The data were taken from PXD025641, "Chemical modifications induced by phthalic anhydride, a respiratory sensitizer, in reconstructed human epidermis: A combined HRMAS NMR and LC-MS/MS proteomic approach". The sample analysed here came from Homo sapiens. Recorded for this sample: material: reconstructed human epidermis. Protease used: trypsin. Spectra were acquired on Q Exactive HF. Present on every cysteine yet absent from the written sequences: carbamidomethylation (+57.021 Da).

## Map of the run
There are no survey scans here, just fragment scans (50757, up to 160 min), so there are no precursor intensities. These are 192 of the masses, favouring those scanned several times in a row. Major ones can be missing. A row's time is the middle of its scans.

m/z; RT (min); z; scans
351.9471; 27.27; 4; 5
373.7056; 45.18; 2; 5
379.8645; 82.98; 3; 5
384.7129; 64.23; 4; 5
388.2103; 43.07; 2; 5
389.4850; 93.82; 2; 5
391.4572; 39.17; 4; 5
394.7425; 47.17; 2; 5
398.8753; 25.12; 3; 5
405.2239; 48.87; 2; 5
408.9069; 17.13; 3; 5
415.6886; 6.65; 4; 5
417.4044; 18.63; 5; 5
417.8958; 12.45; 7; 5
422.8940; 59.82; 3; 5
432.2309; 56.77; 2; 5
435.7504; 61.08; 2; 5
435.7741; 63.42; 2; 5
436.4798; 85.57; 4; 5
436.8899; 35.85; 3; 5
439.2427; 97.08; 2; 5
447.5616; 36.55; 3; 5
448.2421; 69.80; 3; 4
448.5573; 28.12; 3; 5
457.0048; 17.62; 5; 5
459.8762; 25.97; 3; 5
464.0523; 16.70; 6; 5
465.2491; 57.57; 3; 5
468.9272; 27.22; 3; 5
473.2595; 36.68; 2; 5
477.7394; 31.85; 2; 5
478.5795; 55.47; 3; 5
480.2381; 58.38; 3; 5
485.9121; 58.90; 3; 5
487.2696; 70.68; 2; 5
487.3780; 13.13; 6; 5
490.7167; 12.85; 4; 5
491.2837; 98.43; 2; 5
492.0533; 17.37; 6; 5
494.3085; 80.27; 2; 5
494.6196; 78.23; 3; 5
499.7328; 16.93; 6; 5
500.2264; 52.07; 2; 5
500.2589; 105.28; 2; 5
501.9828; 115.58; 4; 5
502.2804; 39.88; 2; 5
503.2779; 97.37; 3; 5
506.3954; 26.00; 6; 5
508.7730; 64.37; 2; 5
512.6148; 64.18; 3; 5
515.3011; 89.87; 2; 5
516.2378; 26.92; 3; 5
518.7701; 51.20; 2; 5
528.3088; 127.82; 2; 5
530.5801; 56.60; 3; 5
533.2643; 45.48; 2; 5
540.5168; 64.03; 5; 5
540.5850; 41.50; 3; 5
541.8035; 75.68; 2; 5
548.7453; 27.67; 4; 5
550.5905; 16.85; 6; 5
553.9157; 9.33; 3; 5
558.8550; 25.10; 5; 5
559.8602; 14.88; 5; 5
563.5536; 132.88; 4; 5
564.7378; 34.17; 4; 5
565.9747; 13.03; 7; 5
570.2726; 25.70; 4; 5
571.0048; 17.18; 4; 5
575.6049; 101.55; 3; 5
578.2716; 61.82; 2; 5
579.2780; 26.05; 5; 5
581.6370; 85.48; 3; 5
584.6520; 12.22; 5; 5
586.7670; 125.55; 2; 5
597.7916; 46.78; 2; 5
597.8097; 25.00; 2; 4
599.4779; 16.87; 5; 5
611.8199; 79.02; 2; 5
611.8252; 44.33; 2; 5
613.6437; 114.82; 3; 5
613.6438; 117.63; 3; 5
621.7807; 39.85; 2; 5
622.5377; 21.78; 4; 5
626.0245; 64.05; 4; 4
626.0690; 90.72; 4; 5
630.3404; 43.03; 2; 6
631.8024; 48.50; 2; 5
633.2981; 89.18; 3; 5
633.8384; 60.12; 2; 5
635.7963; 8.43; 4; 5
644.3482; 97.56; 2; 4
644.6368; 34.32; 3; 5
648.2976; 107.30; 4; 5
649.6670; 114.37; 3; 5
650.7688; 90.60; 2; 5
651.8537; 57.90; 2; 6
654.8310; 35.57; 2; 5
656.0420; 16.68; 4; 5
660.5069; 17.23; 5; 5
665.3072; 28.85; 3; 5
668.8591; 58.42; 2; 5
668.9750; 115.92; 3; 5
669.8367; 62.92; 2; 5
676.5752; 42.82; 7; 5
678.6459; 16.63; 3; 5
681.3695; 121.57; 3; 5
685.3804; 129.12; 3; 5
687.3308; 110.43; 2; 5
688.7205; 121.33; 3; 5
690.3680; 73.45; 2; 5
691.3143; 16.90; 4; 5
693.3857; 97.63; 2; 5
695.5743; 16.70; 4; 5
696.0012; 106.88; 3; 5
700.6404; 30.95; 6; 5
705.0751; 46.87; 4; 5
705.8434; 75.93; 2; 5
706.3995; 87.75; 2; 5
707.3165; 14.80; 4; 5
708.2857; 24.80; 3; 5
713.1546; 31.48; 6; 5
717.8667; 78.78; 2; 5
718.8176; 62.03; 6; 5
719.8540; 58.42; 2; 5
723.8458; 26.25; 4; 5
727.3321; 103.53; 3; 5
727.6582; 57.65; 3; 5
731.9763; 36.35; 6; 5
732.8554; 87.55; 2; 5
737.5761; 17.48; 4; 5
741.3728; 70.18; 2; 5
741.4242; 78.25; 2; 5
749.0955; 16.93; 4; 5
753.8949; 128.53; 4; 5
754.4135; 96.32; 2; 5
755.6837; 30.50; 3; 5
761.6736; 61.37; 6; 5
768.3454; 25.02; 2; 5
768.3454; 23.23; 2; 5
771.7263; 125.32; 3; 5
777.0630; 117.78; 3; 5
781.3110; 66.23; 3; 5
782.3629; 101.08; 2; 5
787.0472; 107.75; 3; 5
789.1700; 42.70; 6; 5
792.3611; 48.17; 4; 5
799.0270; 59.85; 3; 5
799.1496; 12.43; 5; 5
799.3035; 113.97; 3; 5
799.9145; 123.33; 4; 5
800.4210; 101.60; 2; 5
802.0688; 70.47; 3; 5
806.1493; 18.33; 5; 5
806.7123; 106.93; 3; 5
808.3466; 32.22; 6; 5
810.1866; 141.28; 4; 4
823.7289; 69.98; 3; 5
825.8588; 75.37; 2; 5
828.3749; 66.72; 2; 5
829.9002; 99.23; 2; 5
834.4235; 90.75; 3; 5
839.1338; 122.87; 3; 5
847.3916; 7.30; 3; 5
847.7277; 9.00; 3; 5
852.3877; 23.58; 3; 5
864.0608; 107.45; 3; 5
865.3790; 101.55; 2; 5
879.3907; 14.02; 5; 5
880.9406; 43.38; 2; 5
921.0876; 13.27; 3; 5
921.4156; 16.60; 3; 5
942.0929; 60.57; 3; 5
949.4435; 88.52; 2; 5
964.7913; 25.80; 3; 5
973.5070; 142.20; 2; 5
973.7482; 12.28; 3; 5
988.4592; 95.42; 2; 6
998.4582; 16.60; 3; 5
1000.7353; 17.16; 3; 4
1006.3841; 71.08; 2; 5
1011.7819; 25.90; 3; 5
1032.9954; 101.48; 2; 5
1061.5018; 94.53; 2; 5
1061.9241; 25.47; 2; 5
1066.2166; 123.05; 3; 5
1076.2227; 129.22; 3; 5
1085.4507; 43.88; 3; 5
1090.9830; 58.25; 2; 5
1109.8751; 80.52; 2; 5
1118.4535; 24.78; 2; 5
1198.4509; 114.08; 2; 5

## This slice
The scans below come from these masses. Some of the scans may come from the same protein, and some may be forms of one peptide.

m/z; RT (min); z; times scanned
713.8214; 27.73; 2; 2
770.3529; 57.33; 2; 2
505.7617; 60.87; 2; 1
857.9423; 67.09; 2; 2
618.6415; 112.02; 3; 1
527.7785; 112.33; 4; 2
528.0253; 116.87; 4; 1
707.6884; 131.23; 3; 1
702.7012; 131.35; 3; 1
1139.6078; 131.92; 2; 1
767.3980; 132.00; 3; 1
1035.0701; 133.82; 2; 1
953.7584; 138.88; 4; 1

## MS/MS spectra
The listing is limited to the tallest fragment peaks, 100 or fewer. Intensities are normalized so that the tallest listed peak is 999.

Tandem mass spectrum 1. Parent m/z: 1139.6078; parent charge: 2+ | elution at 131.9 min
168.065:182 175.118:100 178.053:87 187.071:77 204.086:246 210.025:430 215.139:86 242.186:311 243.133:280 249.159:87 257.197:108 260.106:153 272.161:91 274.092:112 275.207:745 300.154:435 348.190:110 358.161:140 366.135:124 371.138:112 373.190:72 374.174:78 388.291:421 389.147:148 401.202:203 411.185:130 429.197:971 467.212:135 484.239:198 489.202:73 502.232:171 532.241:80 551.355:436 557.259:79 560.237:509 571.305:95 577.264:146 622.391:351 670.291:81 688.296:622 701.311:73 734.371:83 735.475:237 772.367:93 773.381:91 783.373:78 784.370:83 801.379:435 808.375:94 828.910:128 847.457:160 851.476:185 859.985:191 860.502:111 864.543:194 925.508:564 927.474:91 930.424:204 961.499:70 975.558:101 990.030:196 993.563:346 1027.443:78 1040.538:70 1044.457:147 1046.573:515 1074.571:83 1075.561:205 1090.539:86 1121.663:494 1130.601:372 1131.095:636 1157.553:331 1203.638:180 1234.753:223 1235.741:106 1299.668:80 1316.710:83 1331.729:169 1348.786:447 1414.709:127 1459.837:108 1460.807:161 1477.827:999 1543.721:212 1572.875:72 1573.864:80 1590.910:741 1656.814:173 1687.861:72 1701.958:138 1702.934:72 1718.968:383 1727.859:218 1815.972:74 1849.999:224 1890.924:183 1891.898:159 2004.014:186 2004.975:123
Assignments:
| m/z | ion |
|---|---|
| 275.21 | y2 |
| 388.29 | y3 |
| 551.36 | y4 |
| 622.39 | y5 |
| 735.48 | y6 |
| 993.56 | y8 |
| 1121.66 | y9 |
| 1234.75 | y10 |
| 1348.79 | y11 |
| 1477.83 | y12 |
| 1590.91 | y13 |
| 1718.97 | y14 |
| 859.99 | y14^2 |
| 1850.00 | y15 |
| 925.51 | y15^2 |
| 990.03 | y16^2 |
| 1046.57 | y17^2 |
| 187.07 | b2 |
| 300.15 | b3 |
| 429.20 | b4 |
| 560.24 | b5 |
| 688.30 | b6 |
| 801.38 | b7 |
| 930.42 | b8 |
| 1044.46 | b9 |
| 1157.55 | b10 |
| 1543.72 | b13 |
| 772.37 | b13^2 |
| 1656.81 | b14 |
| 828.91 | b14^2 |
| 1727.86 | b15 |
| 1890.92 | b16 |
| 2004.01 | b17 |
| 257.20 | y2-H2O |
| 975.56 | y8-H2O |
| 1460.81 | y12-NH3 |
| 1573.86 | y13-NH3 |
| 1701.96 | y14-NH3 |
| 851.48 | y14-NH3^2 |
| 411.19 | b4-H2O |
| 670.29 | b6-H2O |
| 783.37 | b7-H2O |
| 1027.44 | b9-NH3 |
| 272.16 | a3 |
| 401.20 | a4 |
| 532.24 | a5 |
| 773.38 | a7 |
| 1130.60 | precursor-H2O^2 |
| 1131.10 | precursor-NH3^2 |
| 215.14 | internal LE-CO |
| 242.19 | internal LK |
| 243.13 | internal LE |
| 260.11 | internal MQ |
| 348.19 | internal LAY |
| 358.16 | internal DLE |
| 371.14 | internal EMQ-H2O |
| 373.19 | internal MQI |
| 374.17 | internal LEM |
| 389.15 | internal EMQ |
| 489.20 | internal DLEM |
| 502.23 | internal LEMQ |
Candidate: ADLEMQIENLKEELAYLKK (99%)

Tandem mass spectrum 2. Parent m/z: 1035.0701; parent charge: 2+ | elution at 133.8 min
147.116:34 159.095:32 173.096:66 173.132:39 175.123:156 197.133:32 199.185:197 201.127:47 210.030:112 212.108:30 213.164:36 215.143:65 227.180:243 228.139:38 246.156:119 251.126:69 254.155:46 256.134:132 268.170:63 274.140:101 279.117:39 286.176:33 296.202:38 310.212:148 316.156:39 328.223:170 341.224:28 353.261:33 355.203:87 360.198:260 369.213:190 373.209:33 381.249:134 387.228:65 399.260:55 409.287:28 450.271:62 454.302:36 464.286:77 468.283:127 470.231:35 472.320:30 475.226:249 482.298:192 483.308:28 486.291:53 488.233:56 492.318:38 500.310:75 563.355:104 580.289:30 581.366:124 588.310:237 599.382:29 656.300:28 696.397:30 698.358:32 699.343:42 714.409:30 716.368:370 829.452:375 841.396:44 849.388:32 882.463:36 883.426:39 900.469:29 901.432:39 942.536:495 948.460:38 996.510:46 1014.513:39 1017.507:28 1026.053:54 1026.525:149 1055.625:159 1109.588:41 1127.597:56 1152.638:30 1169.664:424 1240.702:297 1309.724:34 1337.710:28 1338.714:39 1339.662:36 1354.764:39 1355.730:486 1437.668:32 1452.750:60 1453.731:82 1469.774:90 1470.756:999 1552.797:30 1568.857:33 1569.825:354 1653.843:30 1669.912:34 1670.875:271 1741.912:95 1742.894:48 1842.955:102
Assignments:
| m/z | ion |
|---|---|
| 246.16 | y2 |
| 360.20 | y3 |
| 475.23 | y4 |
| 588.31 | y5 |
| 716.37 | y6 |
| 829.45 | y7 |
| 942.54 | y8 |
| 1055.63 | y9 |
| 1169.66 | y10 |
| 1355.73 | y12 |
| 1470.76 | y13 |
| 1569.83 | y14 |
| 1670.88 | y15 |
| 1741.91 | y16 |
| 1842.96 | y17 |
| 328.22 | b3 |
| 399.26 | b4 |
| 500.31 | b5 |
| 599.38 | b6 |
| 714.41 | b7 |
| 900.47 | b9 |
| 1014.51 | b10 |
| 1127.60 | b11 |
| 698.36 | y6-H2O |
| 699.34 | y6-NH3 |
| 1152.64 | y10-NH3 |
| 1337.71 | y12-H2O |
| 1338.71 | y12-NH3 |
| 1452.75 | y13-H2O |
| 1453.73 | y13-NH3 |
| 1552.80 | y14-NH3 |
| 1653.84 | y15-NH3 |
| 310.21 | b3-H2O |
| 381.25 | b4-H2O |
| 482.30 | b5-H2O |
| 581.37 | b6-H2O |
| 696.40 | b7-H2O |
| 882.46 | b9-H2O |
| 996.51 | b10-H2O |
| 1109.59 | b11-H2O |
| 1026.05 | precursor-H2O^2 |
| 274.14 | internal TAT |
| 286.18 | internal LTA |
| 373.21 | internal TATV |
| 454.30 | internal NILL |
Candidate: ILTATVDN[Deamidated]ANILLQIDNAR (99%)

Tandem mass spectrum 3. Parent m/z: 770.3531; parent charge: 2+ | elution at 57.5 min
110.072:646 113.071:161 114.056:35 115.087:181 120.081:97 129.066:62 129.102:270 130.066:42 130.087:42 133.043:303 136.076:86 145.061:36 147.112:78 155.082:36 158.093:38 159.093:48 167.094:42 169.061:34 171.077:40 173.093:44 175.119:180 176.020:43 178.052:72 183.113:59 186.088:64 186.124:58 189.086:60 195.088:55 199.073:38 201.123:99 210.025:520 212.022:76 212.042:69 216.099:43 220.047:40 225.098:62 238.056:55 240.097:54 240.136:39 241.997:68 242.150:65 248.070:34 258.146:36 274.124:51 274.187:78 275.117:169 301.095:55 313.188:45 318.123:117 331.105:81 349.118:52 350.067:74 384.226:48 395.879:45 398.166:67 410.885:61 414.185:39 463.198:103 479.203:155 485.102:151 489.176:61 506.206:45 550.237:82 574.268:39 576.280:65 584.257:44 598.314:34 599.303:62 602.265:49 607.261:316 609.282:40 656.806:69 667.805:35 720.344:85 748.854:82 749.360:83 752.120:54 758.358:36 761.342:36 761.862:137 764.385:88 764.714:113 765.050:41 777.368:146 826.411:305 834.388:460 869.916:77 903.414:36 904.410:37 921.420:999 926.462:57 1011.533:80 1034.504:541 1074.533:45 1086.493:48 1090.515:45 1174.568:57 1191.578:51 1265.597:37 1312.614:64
Assignments:
| m/z | ion |
|---|---|
| 175.12 | y1 |
| 479.20 | y4 |
| 550.24 | y5 |
| 607.26 | y6 |
| 720.34 | y7 |
| 777.37 | y8 |
| 834.39 | y9 |
| 921.42 | y10 |
| 1034.50 | y11 |
| 1191.58 | y12 |
| 189.09 | b2 |
| 349.12 | b3 |
| 506.21 | b4 |
| 158.09 | y1-NH3 |
| 318.12 | y2-NH3 |
| 903.41 | y10-H2O |
| 1174.57 | y12-NH3 |
| 667.81 | y13-NH3^2 |
| 171.08 | b2-H2O |
| 331.11 | b3-H2O |
| 489.18 | b4-NH3 |
| 602.27 | b5-NH3 |
| 761.34 | precursor-H2O^2 |
| 186.09 | internal GAG |
| 216.10 | internal AGS |
| 240.14 | internal LSG-H2O |
| 242.15 | internal LGA |
| 258.15 | internal LSG |
| 133.04 | immonium C(cam) |
| 904.41 | y10-H2O M+1 |
Candidate: TSCR[Deamidated]LSGGLGAGSCR (90%)

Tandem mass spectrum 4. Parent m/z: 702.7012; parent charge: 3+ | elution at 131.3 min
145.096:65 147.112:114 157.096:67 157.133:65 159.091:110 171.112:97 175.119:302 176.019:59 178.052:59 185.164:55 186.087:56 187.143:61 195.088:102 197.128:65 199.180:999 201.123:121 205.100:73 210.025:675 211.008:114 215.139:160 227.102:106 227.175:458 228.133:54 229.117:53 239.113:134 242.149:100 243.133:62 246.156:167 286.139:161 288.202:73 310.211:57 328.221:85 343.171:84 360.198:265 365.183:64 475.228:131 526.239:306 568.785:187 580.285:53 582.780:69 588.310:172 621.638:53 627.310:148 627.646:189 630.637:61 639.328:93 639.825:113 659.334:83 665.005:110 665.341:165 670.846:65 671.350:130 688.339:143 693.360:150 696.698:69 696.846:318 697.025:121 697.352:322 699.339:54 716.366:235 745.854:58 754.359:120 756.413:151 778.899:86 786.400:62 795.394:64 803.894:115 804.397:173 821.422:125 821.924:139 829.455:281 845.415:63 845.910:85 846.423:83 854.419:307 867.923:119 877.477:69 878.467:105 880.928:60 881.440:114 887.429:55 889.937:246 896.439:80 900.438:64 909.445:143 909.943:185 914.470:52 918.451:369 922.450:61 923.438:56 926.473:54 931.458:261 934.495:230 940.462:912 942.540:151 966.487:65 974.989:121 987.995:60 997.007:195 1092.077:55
Assignments: -
Candidate: unidentified

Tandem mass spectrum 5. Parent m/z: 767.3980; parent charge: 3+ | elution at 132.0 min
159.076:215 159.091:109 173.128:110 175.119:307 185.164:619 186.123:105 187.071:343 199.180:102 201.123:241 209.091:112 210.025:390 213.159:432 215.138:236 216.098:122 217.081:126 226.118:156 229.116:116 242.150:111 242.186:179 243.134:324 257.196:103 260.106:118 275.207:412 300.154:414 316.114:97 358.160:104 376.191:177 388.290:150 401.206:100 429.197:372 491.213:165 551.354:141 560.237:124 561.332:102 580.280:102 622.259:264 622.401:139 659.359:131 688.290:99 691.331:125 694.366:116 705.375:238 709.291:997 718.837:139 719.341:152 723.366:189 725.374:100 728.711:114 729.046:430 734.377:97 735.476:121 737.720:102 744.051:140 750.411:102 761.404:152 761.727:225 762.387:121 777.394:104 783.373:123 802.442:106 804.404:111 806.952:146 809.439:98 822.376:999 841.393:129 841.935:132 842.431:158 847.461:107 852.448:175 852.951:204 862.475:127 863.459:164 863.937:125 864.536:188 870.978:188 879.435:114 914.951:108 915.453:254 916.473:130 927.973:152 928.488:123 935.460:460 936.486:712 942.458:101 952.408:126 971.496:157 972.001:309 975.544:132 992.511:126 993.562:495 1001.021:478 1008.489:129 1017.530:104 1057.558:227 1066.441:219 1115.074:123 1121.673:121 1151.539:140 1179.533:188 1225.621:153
Compared with scan 1, this peptide measures about 21.97 Da heavier. Shared peaks include that scan's b6, y2, y3, y4, y5, y6, y8 and y9. Moved by the same mass, divided by the ion's charge: scan 1's b8 to 952.41, b9 to 1066.44, b10 to 1179.53, y14^2 to 870.98, y15^2 to 936.49.
Assignments:
| m/z | ion |
|---|---|
| 275.21 | y2 |
| 388.29 | y3 |
| 551.35 | y4 |
| 622.40 | y5 |
| 735.48 | y6 |
| 993.56 | y8 |
| 1121.67 | y9 |
| 561.33 | y9^2 |
| 750.41 | y12^2 |
| 806.95 | y13^2 |
| 870.98 | y14^2 |
| 936.49 | y15^2 |
| 1001.02 | y16^2 |
| 1057.56 | y17^2 |
| 705.38 | y17^3 |
| 1115.07 | y18^2 |
| 187.07 | b2 |
| 300.15 | b3 |
| 429.20 | b4 |
| 560.24 | b5 |
| 688.29 | b6 |
| 952.41 | b8 |
| 1066.44 | b9 |
| 1179.53 | b10 |
| 718.84 | b12^2 |
| 783.37 | b13^2 |
| 257.20 | y2-H2O |
| 975.54 | y8-H2O |
| 862.48 | y14-NH3^2 |
| 927.97 | y15-NH3^2 |
| 992.51 | y16-NH3^2 |
| 159.08 | a2 |
| 1151.54 | a10 |
| 761.40 | precursor-H2O^3 |
| 761.73 | precursor-NH3^3 |
| 358.16 | internal DLE |
| 719.34 | b12^2 M+1 |
Candidate: ADLEMQIENLKEELAYLKK and a sodium ion in place of a proton (+21.982 Da), position not fixed by the fragments (90%)

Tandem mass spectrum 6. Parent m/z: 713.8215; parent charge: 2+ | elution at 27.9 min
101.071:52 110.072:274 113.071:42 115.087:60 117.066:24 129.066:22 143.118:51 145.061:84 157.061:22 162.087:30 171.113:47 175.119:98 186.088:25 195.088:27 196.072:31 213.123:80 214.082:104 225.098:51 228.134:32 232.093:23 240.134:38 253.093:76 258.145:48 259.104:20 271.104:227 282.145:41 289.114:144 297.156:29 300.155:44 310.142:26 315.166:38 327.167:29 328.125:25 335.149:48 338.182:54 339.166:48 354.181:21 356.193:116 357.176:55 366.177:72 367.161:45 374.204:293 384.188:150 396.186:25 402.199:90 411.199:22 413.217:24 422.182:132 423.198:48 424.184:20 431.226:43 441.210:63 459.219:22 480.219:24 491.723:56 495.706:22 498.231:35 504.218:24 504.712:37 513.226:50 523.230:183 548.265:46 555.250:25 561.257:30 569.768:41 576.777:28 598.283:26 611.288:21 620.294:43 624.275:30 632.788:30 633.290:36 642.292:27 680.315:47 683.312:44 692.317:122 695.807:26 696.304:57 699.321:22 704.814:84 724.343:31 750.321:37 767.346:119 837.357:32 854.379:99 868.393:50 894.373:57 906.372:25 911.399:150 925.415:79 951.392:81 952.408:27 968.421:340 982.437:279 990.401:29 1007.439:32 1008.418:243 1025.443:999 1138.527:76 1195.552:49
Assignments:
| m/z | ion |
|---|---|
| 175.12 | y1 |
| 335.15 | y2 |
| 422.18 | y3 |
| 523.23 | y4 |
| 680.32 | y5 |
| 767.35 | y6 |
| 854.38 | y7 |
| 911.40 | y8 |
| 968.42 | y9 |
| 1025.44 | y10 |
| 513.23 | y10^2 |
| 1138.53 | y11 |
| 569.77 | y11^2 |
| 1195.55 | y12 |
| 598.28 | y12^2 |
| 145.06 | b2 |
| 232.09 | b3 |
| 289.11 | b4 |
| 402.20 | b5 |
| 459.22 | b6 |
| 750.32 | y6-NH3 |
| 837.36 | y7-NH3 |
| 894.37 | y8-NH3 |
| 951.39 | y9-NH3 |
| 1007.44 | y10-H2O |
| 1008.42 | y10-NH3 |
| 504.22 | y10-H2O^2 |
| 504.71 | y10-NH3^2 |
| 561.26 | y11-NH3^2 |
| 632.79 | y13-H2O^2 |
| 214.08 | b3-H2O |
| 271.10 | b4-H2O |
| 384.19 | b5-H2O |
| 441.21 | b6-H2O |
| 498.23 | b7-H2O |
| 555.25 | b8-H2O |
| 117.07 | a2 |
| 374.20 | a5 |
| 431.23 | a6 |
| 704.81 | precursor-H2O^2 |
| 143.12 | internal GL-CO |
| 171.11 | internal GL |
| 228.13 | internal GLG |
| 240.13 | internal SGL-H2O |
| 258.15 | internal SGL |
| 259.10 | internal GGGS |
| 315.17 | internal SGLG |
| 633.29 | y13-H2O^2 M+1 |
Candidate: GSSGLGGGSSR[Deamidated]TSCR (90%)

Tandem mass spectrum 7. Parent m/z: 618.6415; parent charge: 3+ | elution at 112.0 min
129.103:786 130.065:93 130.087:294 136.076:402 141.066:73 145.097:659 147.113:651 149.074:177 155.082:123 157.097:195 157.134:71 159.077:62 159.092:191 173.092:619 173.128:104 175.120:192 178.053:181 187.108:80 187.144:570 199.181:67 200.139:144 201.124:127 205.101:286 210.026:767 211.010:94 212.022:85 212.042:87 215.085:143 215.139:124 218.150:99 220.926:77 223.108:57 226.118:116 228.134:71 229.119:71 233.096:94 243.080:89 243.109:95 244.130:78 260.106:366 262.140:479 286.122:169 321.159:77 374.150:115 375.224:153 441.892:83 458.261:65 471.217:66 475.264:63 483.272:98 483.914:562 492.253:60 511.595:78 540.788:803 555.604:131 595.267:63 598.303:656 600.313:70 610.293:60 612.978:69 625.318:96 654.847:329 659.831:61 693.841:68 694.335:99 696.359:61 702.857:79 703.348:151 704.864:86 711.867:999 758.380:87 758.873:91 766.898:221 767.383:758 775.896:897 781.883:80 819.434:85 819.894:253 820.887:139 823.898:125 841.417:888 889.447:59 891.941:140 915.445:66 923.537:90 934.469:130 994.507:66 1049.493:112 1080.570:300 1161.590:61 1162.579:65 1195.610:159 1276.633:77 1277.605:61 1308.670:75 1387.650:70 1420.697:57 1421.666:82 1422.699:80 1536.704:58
Assignments:
| m/z | ion |
|---|---|
| 147.11 | y1 |
| 262.14 | y2 |
| 375.22 | y3 |
| 625.32 | y5 |
| 696.36 | y6 |
| 483.27 | y8^2 |
| 1080.57 | y9 |
| 540.79 | y9^2 |
| 598.30 | y10^2 |
| 1308.67 | y11 |
| 654.85 | y11^2 |
| 711.87 | y12^2 |
| 775.90 | y13^2 |
| 841.42 | y14^2 |
| 891.94 | y15^2 |
| 173.09 | b2 |
| 129.10 | y1-H2O |
| 130.09 | y1-NH3 |
| 244.13 | y2-H2O |
| 702.86 | y12-H2O^2 |
| 703.35 | y12-NH3^2 |
| 767.38 | y13-NH3^2 |
| 155.08 | b2-H2O |
| 286.12 | b3-H2O |
| 145.10 | a2 |
| 141.07 | internal AS-H2O |
| 159.08 | internal AS |
| 200.14 | internal NL-CO |
| 201.12 | internal LN[Deamidated]-CO |
| 205.10 | internal TM-CO |
| 215.09 | internal TM-H2O |
| 228.13 | internal NL |
| 229.12 | internal LN[Deamidated] |
| 233.10 | internal TM |
| 243.11 | internal QN |
| 260.11 | internal MQ |
| 374.15 | internal MQN |
| 471.22 | internal QNLN[Deamidated] |
| 136.08 | immonium Y |
Candidate: ATMQNLN[Deamidated]DRLASYLDK (99%)

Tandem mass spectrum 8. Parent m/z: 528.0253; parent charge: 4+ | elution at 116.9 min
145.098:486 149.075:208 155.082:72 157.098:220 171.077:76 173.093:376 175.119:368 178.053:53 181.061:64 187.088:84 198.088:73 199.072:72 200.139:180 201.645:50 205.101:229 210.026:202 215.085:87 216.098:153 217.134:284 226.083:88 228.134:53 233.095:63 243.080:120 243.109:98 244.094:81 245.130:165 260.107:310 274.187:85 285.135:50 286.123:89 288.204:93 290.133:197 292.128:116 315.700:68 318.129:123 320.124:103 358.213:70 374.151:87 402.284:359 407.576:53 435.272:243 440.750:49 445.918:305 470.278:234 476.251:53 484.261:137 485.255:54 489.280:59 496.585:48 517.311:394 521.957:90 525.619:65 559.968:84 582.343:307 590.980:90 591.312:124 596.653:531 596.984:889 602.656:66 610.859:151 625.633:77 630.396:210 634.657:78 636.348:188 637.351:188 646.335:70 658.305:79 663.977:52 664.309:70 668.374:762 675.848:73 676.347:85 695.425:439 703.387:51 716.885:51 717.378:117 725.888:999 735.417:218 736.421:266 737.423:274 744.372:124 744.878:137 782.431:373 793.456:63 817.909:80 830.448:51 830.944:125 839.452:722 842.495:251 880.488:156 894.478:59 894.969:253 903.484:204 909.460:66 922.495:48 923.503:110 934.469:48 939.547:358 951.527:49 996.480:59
Against scan 7, the neutral mass is about 255.17 Da heavier. Recurring here: that scan's b2. Moved by the same mass: that scan's y1 to 402.28 (y3 here), y2 to 517.31 (y4 here), y3 to 630.40 (y5 here), y5 to 880.49 (y7 here), y6 to 951.53 (y8 here).
Assignments:
| m/z | ion |
|---|---|
| 175.12 | y1 |
| 274.19 | y2 |
| 402.28 | y3 |
| 201.65 | y3^2 |
| 517.31 | y4 |
| 630.40 | y5 |
| 315.70 | y5^2 |
| 793.46 | y6 |
| 880.49 | y7 |
| 440.75 | y7^2 |
| 951.53 | y8 |
| 610.86 | y10^2 |
| 407.58 | y10^3 |
| 668.37 | y11^2 |
| 445.92 | y11^3 |
| 725.89 | y12^2 |
| 484.26 | y12^3 |
| 782.43 | y13^2 |
| 521.96 | y13^3 |
| 839.45 | y14^2 |
| 559.97 | y14^3 |
| 903.48 | y15^2 |
| 602.66 | y15^3 |
| 646.34 | y16^3 |
| 173.09 | b2 |
| 716.89 | y12-H2O^2 |
| 717.38 | y12-NH3^2 |
| 830.45 | y14-H2O^2 |
| 830.94 | y14-NH3^2 |
| 894.48 | y15-H2O^2 |
| 894.97 | y15-NH3^2 |
| 155.08 | b2-H2O |
| 286.12 | b3-H2O |
| 145.10 | a2 |
| 200.14 | internal NL-CO |
| 205.10 | internal TM-CO |
| 215.09 | internal TM-H2O |
| 228.13 | internal NL |
| 233.10 | internal TM |
| 243.11 | internal QN |
| 260.11 | internal MQ |
| 374.15 | internal MQN |
Candidate: ATMQNLN[Deamidated]DRLASYLDKVR (99%)

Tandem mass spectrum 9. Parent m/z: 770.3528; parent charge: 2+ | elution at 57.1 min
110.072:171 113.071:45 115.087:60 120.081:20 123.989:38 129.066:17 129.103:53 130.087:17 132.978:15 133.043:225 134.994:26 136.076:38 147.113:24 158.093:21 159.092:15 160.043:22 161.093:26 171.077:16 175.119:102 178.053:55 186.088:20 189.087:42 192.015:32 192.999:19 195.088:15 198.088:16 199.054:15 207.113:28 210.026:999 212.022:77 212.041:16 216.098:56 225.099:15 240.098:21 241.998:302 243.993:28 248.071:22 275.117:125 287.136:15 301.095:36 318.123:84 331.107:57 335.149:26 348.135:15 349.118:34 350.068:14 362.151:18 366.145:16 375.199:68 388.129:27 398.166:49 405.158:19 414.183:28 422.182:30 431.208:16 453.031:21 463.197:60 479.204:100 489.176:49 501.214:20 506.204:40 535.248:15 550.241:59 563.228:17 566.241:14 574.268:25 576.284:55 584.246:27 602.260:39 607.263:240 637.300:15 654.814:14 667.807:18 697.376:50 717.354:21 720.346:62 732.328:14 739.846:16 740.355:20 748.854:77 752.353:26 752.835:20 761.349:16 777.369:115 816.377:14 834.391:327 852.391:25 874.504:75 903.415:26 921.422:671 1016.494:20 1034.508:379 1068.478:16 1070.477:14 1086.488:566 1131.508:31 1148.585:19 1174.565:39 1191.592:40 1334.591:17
The same precursor as scan 3 and at about the same time. Shared peaks include that scan's y5, y6, y7, y8, y9, y10, y11 and y12.
Assignments:
| m/z | ion |
|---|---|
| 175.12 | y1 |
| 335.15 | y2 |
| 422.18 | y3 |
| 479.20 | y4 |
| 550.24 | y5 |
| 607.26 | y6 |
| 720.35 | y7 |
| 777.37 | y8 |
| 834.39 | y9 |
| 921.42 | y10 |
| 1034.51 | y11 |
| 1191.59 | y12 |
| 189.09 | b2 |
| 349.12 | b3 |
| 506.20 | b4 |
| 158.09 | y1-NH3 |
| 318.12 | y2-NH3 |
| 405.16 | y3-NH3 |
| 816.38 | y9-H2O |
| 903.42 | y10-H2O |
| 1016.49 | y11-H2O |
| 1174.57 | y12-NH3 |
| 1334.59 | y13-NH3 |
| 667.81 | y13-NH3^2 |
| 171.08 | b2-H2O |
| 331.11 | b3-H2O |
| 489.18 | b4-NH3 |
| 602.26 | b5-NH3 |
| 161.09 | a2 |
| 761.35 | precursor-H2O^2 |
| 186.09 | internal GAG |
| 198.09 | internal AGS-H2O |
| 216.10 | internal AGS |
| 431.21 | internal CR[Deamidated]L |
| 133.04 | immonium C(cam) |
Candidate: TSCR[Deamidated]LSGGLGAGSCR (90%)

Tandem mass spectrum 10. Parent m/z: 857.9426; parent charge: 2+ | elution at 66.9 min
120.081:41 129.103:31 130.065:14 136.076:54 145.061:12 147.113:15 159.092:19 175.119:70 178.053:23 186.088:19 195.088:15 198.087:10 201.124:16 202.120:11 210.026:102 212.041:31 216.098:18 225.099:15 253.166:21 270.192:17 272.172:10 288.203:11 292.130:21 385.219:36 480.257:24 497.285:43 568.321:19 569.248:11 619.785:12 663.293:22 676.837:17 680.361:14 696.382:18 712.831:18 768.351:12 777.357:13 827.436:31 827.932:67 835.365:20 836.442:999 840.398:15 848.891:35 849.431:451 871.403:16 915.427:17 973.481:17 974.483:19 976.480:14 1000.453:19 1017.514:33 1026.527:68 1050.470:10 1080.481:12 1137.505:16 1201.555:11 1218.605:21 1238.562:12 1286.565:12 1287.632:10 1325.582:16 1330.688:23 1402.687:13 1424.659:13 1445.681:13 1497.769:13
Assignments:
| m/z | ion |
|---|---|
| 175.12 | y1 |
| 497.29 | y5 |
| 568.32 | y6 |
| 696.38 | y7 |
| 1445.68 | y12 |
| 270.19 | b2 |
| 385.22 | b3 |
| 1218.61 | b9 |
| 480.26 | y5-NH3 |
| 836.44 | y8-NH3 |
| 253.17 | b2-NH3 |
| 849.43 | precursor-NH3^2 |
| 292.13 | internal YQ |
| 136.08 | immonium Y |
| 159.09 | immonium W |
Candidate: IRDWYQR[Deamidated]QAPGPAR (30%) / IRDWYQ[Deamidated]RQAPGPAR (5%)

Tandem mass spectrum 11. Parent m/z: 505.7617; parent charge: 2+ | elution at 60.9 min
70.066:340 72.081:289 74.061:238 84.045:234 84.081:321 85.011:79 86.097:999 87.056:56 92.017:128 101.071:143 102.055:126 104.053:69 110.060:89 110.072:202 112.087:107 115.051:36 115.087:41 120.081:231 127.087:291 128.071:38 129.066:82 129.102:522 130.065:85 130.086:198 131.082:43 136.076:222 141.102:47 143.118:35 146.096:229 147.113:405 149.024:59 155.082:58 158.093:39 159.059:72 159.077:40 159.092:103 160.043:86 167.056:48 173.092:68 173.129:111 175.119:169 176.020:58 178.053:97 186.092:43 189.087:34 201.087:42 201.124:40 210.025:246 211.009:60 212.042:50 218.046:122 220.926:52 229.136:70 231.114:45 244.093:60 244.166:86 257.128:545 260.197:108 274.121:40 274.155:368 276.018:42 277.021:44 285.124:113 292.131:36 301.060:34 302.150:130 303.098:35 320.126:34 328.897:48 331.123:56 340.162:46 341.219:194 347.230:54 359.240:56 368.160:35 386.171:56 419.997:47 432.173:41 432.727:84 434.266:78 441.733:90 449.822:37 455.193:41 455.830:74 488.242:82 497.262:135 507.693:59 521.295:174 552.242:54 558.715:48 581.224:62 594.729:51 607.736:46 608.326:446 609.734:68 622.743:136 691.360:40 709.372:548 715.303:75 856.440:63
Assignments:
| m/z | ion |
|---|---|
| 147.11 | y1 |
| 260.20 | y2 |
| 347.23 | y3 |
| 434.27 | y4 |
| 521.30 | y5 |
| 608.33 | y6 |
| 709.37 | y7 |
| 856.44 | y8 |
| 155.08 | b1 |
| 302.15 | b2 |
| 129.10 | y1-H2O |
| 130.09 | y1-NH3 |
| 691.36 | y7-H2O |
| 285.12 | b2-NH3 |
| 386.17 | b3-NH3 |
| 127.09 | a1 |
| 274.16 | a2 |
| 74.06 | immonium T |
| 84.05 | immonium Q-NH3 |
| 84.08 | immonium K-NH3 |
| 86.10 | immonium L/I |
| 101.07 | immonium Q |
| 120.08 | immonium F |
Candidate: [Delta:H(2)C(2)]-QFTSSSSIK (85%)

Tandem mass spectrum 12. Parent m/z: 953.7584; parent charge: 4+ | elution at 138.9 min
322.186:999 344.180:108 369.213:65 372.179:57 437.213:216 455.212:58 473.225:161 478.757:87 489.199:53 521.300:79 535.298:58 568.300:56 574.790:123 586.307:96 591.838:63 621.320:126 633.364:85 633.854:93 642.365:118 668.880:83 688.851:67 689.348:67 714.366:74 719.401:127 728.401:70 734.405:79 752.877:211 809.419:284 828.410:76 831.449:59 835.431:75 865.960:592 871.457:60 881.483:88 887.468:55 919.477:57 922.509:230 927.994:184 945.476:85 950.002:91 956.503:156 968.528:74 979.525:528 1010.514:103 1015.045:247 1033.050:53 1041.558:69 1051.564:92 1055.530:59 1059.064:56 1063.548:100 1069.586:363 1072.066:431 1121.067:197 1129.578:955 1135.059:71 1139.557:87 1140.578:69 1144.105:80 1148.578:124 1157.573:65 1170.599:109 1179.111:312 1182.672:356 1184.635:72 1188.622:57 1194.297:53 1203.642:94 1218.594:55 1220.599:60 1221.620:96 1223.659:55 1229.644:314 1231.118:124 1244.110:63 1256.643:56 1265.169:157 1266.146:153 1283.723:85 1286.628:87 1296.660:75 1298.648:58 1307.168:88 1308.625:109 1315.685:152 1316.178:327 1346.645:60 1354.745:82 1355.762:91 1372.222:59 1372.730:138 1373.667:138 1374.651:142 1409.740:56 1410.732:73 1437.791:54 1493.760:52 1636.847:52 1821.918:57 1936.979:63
Assignments:
| m/z | ion |
|---|---|
| 322.19 | y2 |
| 437.21 | y3 |
| 1148.58 | y10 |
| 574.79 | y10^2 |
| 688.85 | y12^2 |
| 752.88 | y13^2 |
| 809.42 | y14^2 |
| 865.96 | y15^2 |
| 922.51 | y16^2 |
| 979.53 | y17^2 |
| 1015.05 | y18^2 |
| 1072.07 | y19^2 |
| 1129.58 | y20^2 |
| 1179.11 | y21^2 |
| 1229.64 | y22^2 |
| 1265.17 | y23^2 |
| 1315.69 | y24^2 |
| 1372.22 | y25^2 |
| 344.18 | b3 |
| 473.23 | b4 |
| 586.31 | b5 |
| 714.37 | b6 |
| 828.41 | b7 |
| 956.50 | b8 |
| 478.76 | b8^2 |
| 1069.59 | b9 |
| 535.30 | b9^2 |
| 1182.67 | b10 |
| 591.84 | b10^2 |
| 1283.72 | b11 |
| 642.37 | b11^2 |
| 1354.75 | b12 |
| 728.40 | b13^2 |
| 927.99 | b17^2 |
| 1041.56 | b19^2 |
| 1063.55 | y19-NH3^2 |
| 1121.07 | y20-NH3^2 |
| 1170.60 | y21-NH3^2 |
| 1256.64 | y23-NH3^2 |
| 1307.17 | y24-NH3^2 |
| 455.21 | b4-H2O |
| 568.30 | b5-H2O |
| 633.36 | b11-H2O^2 |
| 633.85 | b11-NH3^2 |
| 668.88 | b12-H2O^2 |
| 1437.79 | b13-H2O |
| 719.40 | b13-H2O^2 |
| 919.48 | b17-NH3^2 |
| 1033.05 | b19-NH3^2 |
| 372.18 | internal IEE |
| 689.35 | y12^2 M+1 |
| 1316.18 | y24^2 M+1 |
| 1372.73 | y25^2 M+1 |
Candidate: TIEELQNKILTATVDNANILLQIDNARLAADDFR (99%)

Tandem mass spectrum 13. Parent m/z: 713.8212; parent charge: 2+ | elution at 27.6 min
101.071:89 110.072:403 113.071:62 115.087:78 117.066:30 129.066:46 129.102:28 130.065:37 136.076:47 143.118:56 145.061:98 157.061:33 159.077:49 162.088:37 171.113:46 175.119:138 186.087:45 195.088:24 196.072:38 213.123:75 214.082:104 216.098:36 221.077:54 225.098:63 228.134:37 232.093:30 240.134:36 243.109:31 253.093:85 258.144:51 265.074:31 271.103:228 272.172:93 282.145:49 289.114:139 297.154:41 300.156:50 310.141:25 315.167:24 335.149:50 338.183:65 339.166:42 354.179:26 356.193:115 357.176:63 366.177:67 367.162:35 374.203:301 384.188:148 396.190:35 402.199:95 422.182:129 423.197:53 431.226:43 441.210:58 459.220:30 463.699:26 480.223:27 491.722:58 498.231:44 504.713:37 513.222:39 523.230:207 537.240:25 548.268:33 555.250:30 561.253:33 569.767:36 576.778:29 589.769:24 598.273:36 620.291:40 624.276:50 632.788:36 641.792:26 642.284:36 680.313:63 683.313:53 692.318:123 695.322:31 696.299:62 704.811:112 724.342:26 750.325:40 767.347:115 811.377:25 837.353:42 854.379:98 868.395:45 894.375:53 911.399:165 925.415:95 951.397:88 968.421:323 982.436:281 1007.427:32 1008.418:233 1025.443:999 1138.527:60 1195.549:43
The same precursor as scan 6 and at about the same time. Recurring here: scan 6's y8, y9, y10, y10^2, y11, y11^2, y12 and y12^2.
Assignments:
| m/z | ion |
|---|---|
| 175.12 | y1 |
| 335.15 | y2 |
| 422.18 | y3 |
| 523.23 | y4 |
| 680.31 | y5 |
| 767.35 | y6 |
| 854.38 | y7 |
| 911.40 | y8 |
| 968.42 | y9 |
| 1025.44 | y10 |
| 513.22 | y10^2 |
| 1138.53 | y11 |
| 569.77 | y11^2 |
| 1195.55 | y12 |
| 598.27 | y12^2 |
| 641.79 | y13^2 |
| 145.06 | b2 |
| 232.09 | b3 |
| 289.11 | b4 |
| 402.20 | b5 |
| 459.22 | b6 |
| 750.33 | y6-NH3 |
| 837.35 | y7-NH3 |
| 894.38 | y8-NH3 |
| 951.40 | y9-NH3 |
| 1007.43 | y10-H2O |
| 1008.42 | y10-NH3 |
| 504.71 | y10-NH3^2 |
| 561.25 | y11-NH3^2 |
| 589.77 | y12-NH3^2 |
| 632.79 | y13-H2O^2 |
| 214.08 | b3-H2O |
| 271.10 | b4-H2O |
| 384.19 | b5-H2O |
| 441.21 | b6-H2O |
| 498.23 | b7-H2O |
| 555.25 | b8-H2O |
| 642.28 | b9-H2O |
| 117.07 | a2 |
| 374.20 | a5 |
| 431.23 | a6 |
| 704.81 | precursor-H2O^2 |
| 143.12 | internal GL-CO |
| 171.11 | internal GL |
| 228.13 | internal GLG |
| 240.13 | internal SGL-H2O |
| 258.14 | internal SGL |
| 315.17 | internal SGLG |
Candidate: GSSGLGGGSSR[Deamidated]TSCR (90%)

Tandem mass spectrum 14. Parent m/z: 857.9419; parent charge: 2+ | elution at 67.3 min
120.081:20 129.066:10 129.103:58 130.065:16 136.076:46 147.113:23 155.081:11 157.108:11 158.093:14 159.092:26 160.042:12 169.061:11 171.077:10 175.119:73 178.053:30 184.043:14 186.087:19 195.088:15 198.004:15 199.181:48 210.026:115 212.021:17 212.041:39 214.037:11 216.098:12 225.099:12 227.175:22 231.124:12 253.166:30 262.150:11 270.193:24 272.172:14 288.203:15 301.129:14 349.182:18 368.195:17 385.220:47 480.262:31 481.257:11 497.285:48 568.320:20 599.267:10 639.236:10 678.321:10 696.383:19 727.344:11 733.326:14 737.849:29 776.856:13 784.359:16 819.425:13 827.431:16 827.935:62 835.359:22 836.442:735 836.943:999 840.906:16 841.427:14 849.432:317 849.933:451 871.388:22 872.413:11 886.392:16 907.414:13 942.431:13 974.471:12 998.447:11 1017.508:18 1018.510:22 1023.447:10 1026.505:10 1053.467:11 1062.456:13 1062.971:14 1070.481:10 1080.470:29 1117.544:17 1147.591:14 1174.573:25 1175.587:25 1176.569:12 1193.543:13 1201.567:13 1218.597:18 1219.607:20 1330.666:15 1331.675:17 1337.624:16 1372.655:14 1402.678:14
Assignments:
| m/z | ion |
|---|---|
| 175.12 | y1 |
| 497.29 | y5 |
| 568.32 | y6 |
| 696.38 | y7 |
| 1330.67 | y11 |
| 270.19 | b2 |
| 385.22 | b3 |
| 1218.60 | b9 |
| 157.11 | y1-H2O |
| 158.09 | y1-NH3 |
| 480.26 | y5-NH3 |
| 253.17 | b2-NH3 |
| 368.20 | b3-NH3 |
| 1201.57 | b9-NH3 |
| 849.43 | precursor-NH3^2 |
| 136.08 | immonium Y |
| 159.09 | immonium W |
| 849.93 | precursor-NH3^2 M+1 |
| 1219.61 | b9 M+1 |
| 1331.68 | y11 M+1 |
Candidate: IRDWYQ[Deamidated]RQAPGPAR (40%) / IRDWYQR[Deamidated]QAPGPAR (30%) / IRDWYQRQ[Deamidated]APGPAR (20%)

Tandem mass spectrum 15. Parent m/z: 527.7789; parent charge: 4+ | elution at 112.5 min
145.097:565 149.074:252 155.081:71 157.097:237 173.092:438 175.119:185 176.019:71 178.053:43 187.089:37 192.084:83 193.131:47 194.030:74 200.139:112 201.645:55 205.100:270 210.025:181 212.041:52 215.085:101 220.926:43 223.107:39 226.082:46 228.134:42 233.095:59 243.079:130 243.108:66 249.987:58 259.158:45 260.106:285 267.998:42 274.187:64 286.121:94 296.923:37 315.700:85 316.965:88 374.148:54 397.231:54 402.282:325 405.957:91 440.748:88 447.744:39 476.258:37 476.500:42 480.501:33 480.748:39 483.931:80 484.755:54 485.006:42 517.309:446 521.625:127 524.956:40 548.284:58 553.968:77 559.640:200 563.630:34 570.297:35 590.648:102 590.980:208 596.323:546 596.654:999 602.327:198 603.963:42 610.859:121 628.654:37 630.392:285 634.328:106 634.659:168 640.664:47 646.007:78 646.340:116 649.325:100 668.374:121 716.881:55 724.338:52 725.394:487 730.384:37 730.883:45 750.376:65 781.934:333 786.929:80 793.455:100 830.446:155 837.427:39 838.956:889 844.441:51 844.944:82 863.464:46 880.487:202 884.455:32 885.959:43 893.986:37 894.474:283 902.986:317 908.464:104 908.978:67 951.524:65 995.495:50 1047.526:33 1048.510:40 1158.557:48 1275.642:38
Compared with scan 8, the neutral mass is about 0.99 Da lighter. Recurring here: scan 8's y5, y5^2, y6, y7, y7^2, y8, y10^2 and y11^2. Moved by the same mass, divided by the ion's charge: that scan's y12^2 to 725.39, y12^3 to 483.93, y13^2 to 781.93, y13^3 to 521.63, y14^2 to 838.96.
Assignments:
| m/z | ion |
|---|---|
| 175.12 | y1 |
| 274.19 | y2 |
| 402.28 | y3 |
| 201.65 | y3^2 |
| 517.31 | y4 |
| 259.16 | y4^2 |
| 630.39 | y5 |
| 315.70 | y5^2 |
| 793.46 | y6 |
| 397.23 | y6^2 |
| 880.49 | y7 |
| 440.75 | y7^2 |
| 951.52 | y8 |
| 610.86 | y10^2 |
| 668.37 | y11^2 |
| 725.39 | y12^2 |
| 483.93 | y12^3 |
| 781.93 | y13^2 |
| 521.63 | y13^3 |
| 838.96 | y14^2 |
| 559.64 | y14^3 |
| 902.99 | y15^2 |
| 602.33 | y15^3 |
| 646.01 | y16^3 |
| 484.76 | y16^4 |
| 173.09 | b2 |
| 193.13 | y3-NH3^2 |
| 863.46 | y7-NH3 |
| 716.88 | y12-NH3^2 |
| 830.45 | y14-NH3^2 |
| 893.99 | y15-H2O^2 |
| 894.47 | y15-NH3^2 |
| 155.08 | b2-H2O |
| 286.12 | b3-H2O |
| 649.33 | b12-H2O^2 |
| 145.10 | a2 |
| 200.14 | internal NL-CO |
| 205.10 | internal TM-CO |
| 215.09 | internal TM-H2O |
| 228.13 | internal NL |
| 233.10 | internal TM |
| 243.11 | internal QN |
| 260.11 | internal MQ |
| 374.15 | internal MQN |
| 485.01 | y16^4 M+1 |
| 646.34 | y16^3 M+1 |
Candidate: ATMQNLNDRLASYLDKVR (99%)

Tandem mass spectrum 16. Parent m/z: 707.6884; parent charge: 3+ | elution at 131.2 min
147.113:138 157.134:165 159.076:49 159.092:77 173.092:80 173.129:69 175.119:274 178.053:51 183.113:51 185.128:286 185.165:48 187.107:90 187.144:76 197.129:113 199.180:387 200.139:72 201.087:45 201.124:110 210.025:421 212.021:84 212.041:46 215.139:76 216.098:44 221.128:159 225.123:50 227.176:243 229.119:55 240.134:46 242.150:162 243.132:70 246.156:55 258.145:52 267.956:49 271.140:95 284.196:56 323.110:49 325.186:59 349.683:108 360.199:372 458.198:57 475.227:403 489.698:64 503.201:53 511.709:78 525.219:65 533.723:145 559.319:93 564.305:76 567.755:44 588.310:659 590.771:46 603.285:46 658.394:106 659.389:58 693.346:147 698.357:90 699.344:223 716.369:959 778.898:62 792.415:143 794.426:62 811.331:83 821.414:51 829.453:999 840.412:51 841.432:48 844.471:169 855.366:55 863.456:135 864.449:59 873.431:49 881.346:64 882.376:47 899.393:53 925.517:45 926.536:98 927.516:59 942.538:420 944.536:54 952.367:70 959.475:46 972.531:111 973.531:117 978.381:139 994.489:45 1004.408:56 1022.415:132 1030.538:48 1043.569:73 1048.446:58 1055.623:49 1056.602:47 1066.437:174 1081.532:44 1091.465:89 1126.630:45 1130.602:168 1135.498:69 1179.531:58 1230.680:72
Against scan 2, this peptide measures about 51.92 Da heavier. The peaks in common include scan 2's y2, y3, y4, y5, y6, y7, y8 and y9. Shifted by that mass: scan 2's b10 to 1066.44, b11 to 1179.53.
Assignments:
| m/z | ion |
|---|---|
| 175.12 | y1 |
| 246.16 | y2 |
| 360.20 | y3 |
| 475.23 | y4 |
| 588.31 | y5 |
| 716.37 | y6 |
| 829.45 | y7 |
| 942.54 | y8 |
| 1055.62 | y9 |
| 227.18 | b2 |
| 1066.44 | b10 |
| 1179.53 | b11 |
| 458.20 | y4-NH3 |
| 698.36 | y6-H2O |
| 699.34 | y6-NH3 |
| 349.68 | y6-H2O^2 |
| 925.52 | y8-NH3 |
| 199.18 | a2 |
| 173.09 | internal TA |
| 173.13 | internal TV-CO |
| 183.11 | internal TV-H2O |
| 187.14 | internal LT-CO |
| 197.13 | internal LT-H2O |
| 201.12 | internal TV |
| 215.14 | internal LT |
| 229.12 | internal ID |
| 242.15 | internal LQ |
Candidate: ILTATVDNANILLQIDNAR + an iron(III) ion in place of three protons (+52.911 Da) (site open) (90%)

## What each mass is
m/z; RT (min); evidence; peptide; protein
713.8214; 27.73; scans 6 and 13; GSSGLGGGSSR[Deamidated]TSCR; KRT17 (or a close relative)
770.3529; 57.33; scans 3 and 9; TSCR[Deamidated]LSGGLGAGSCR; KRT17 (or a close relative)
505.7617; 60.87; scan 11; [Delta:H(2)C(2)]-QFTSSSSIK; KRT17 (or a close relative)
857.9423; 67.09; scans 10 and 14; IRDWYQ[Deamidated]RQAPGPAR (site uncertain); KRT17 (or a close relative)
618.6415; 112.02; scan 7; ATMQNLN[Deamidated]DRLASYLDK; KRT17 (or a close relative)
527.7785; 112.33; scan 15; ATMQNLNDRLASYLDKVR; KRT17 (or a close relative)
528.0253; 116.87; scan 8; ATMQNLN[Deamidated]DRLASYLDKVR; KRT17 (or a close relative)
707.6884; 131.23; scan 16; ILTATVDNANILLQIDNAR plus an iron(III) ion in place of three protons (+52.911 Da), site not determined; KRT17 (or a close relative)
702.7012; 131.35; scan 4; unknown; -
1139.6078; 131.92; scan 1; ADLEMQIENLKEELAYLKK; KRT17 (or a close relative)
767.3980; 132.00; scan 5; ADLEMQIENLKEELAYLKK and a sodium ion in place of a proton (+21.982 Da), position not fixed by the fragments; KRT17 (or a close relative)
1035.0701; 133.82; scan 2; ILTATVDN[Deamidated]ANILLQIDNAR; KRT17 (or a close relative)
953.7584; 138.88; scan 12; TIEELQNKILTATVDNANILLQIDNARLAADDFR; KRT17 (or a close relative)

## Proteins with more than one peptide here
- Scans 1, 2, 3, 5, 6, 7, 8, 9, 11, 12, 13, 14, 15 and 16: 9 peptides of Keratin, type I cytoskeletal 17 (KRT17, Q04695). These scans cover residues 7-41, 86-103, 116-129, 137-170 and 202-220 of its 432 residues. Scan 10 may belong here too.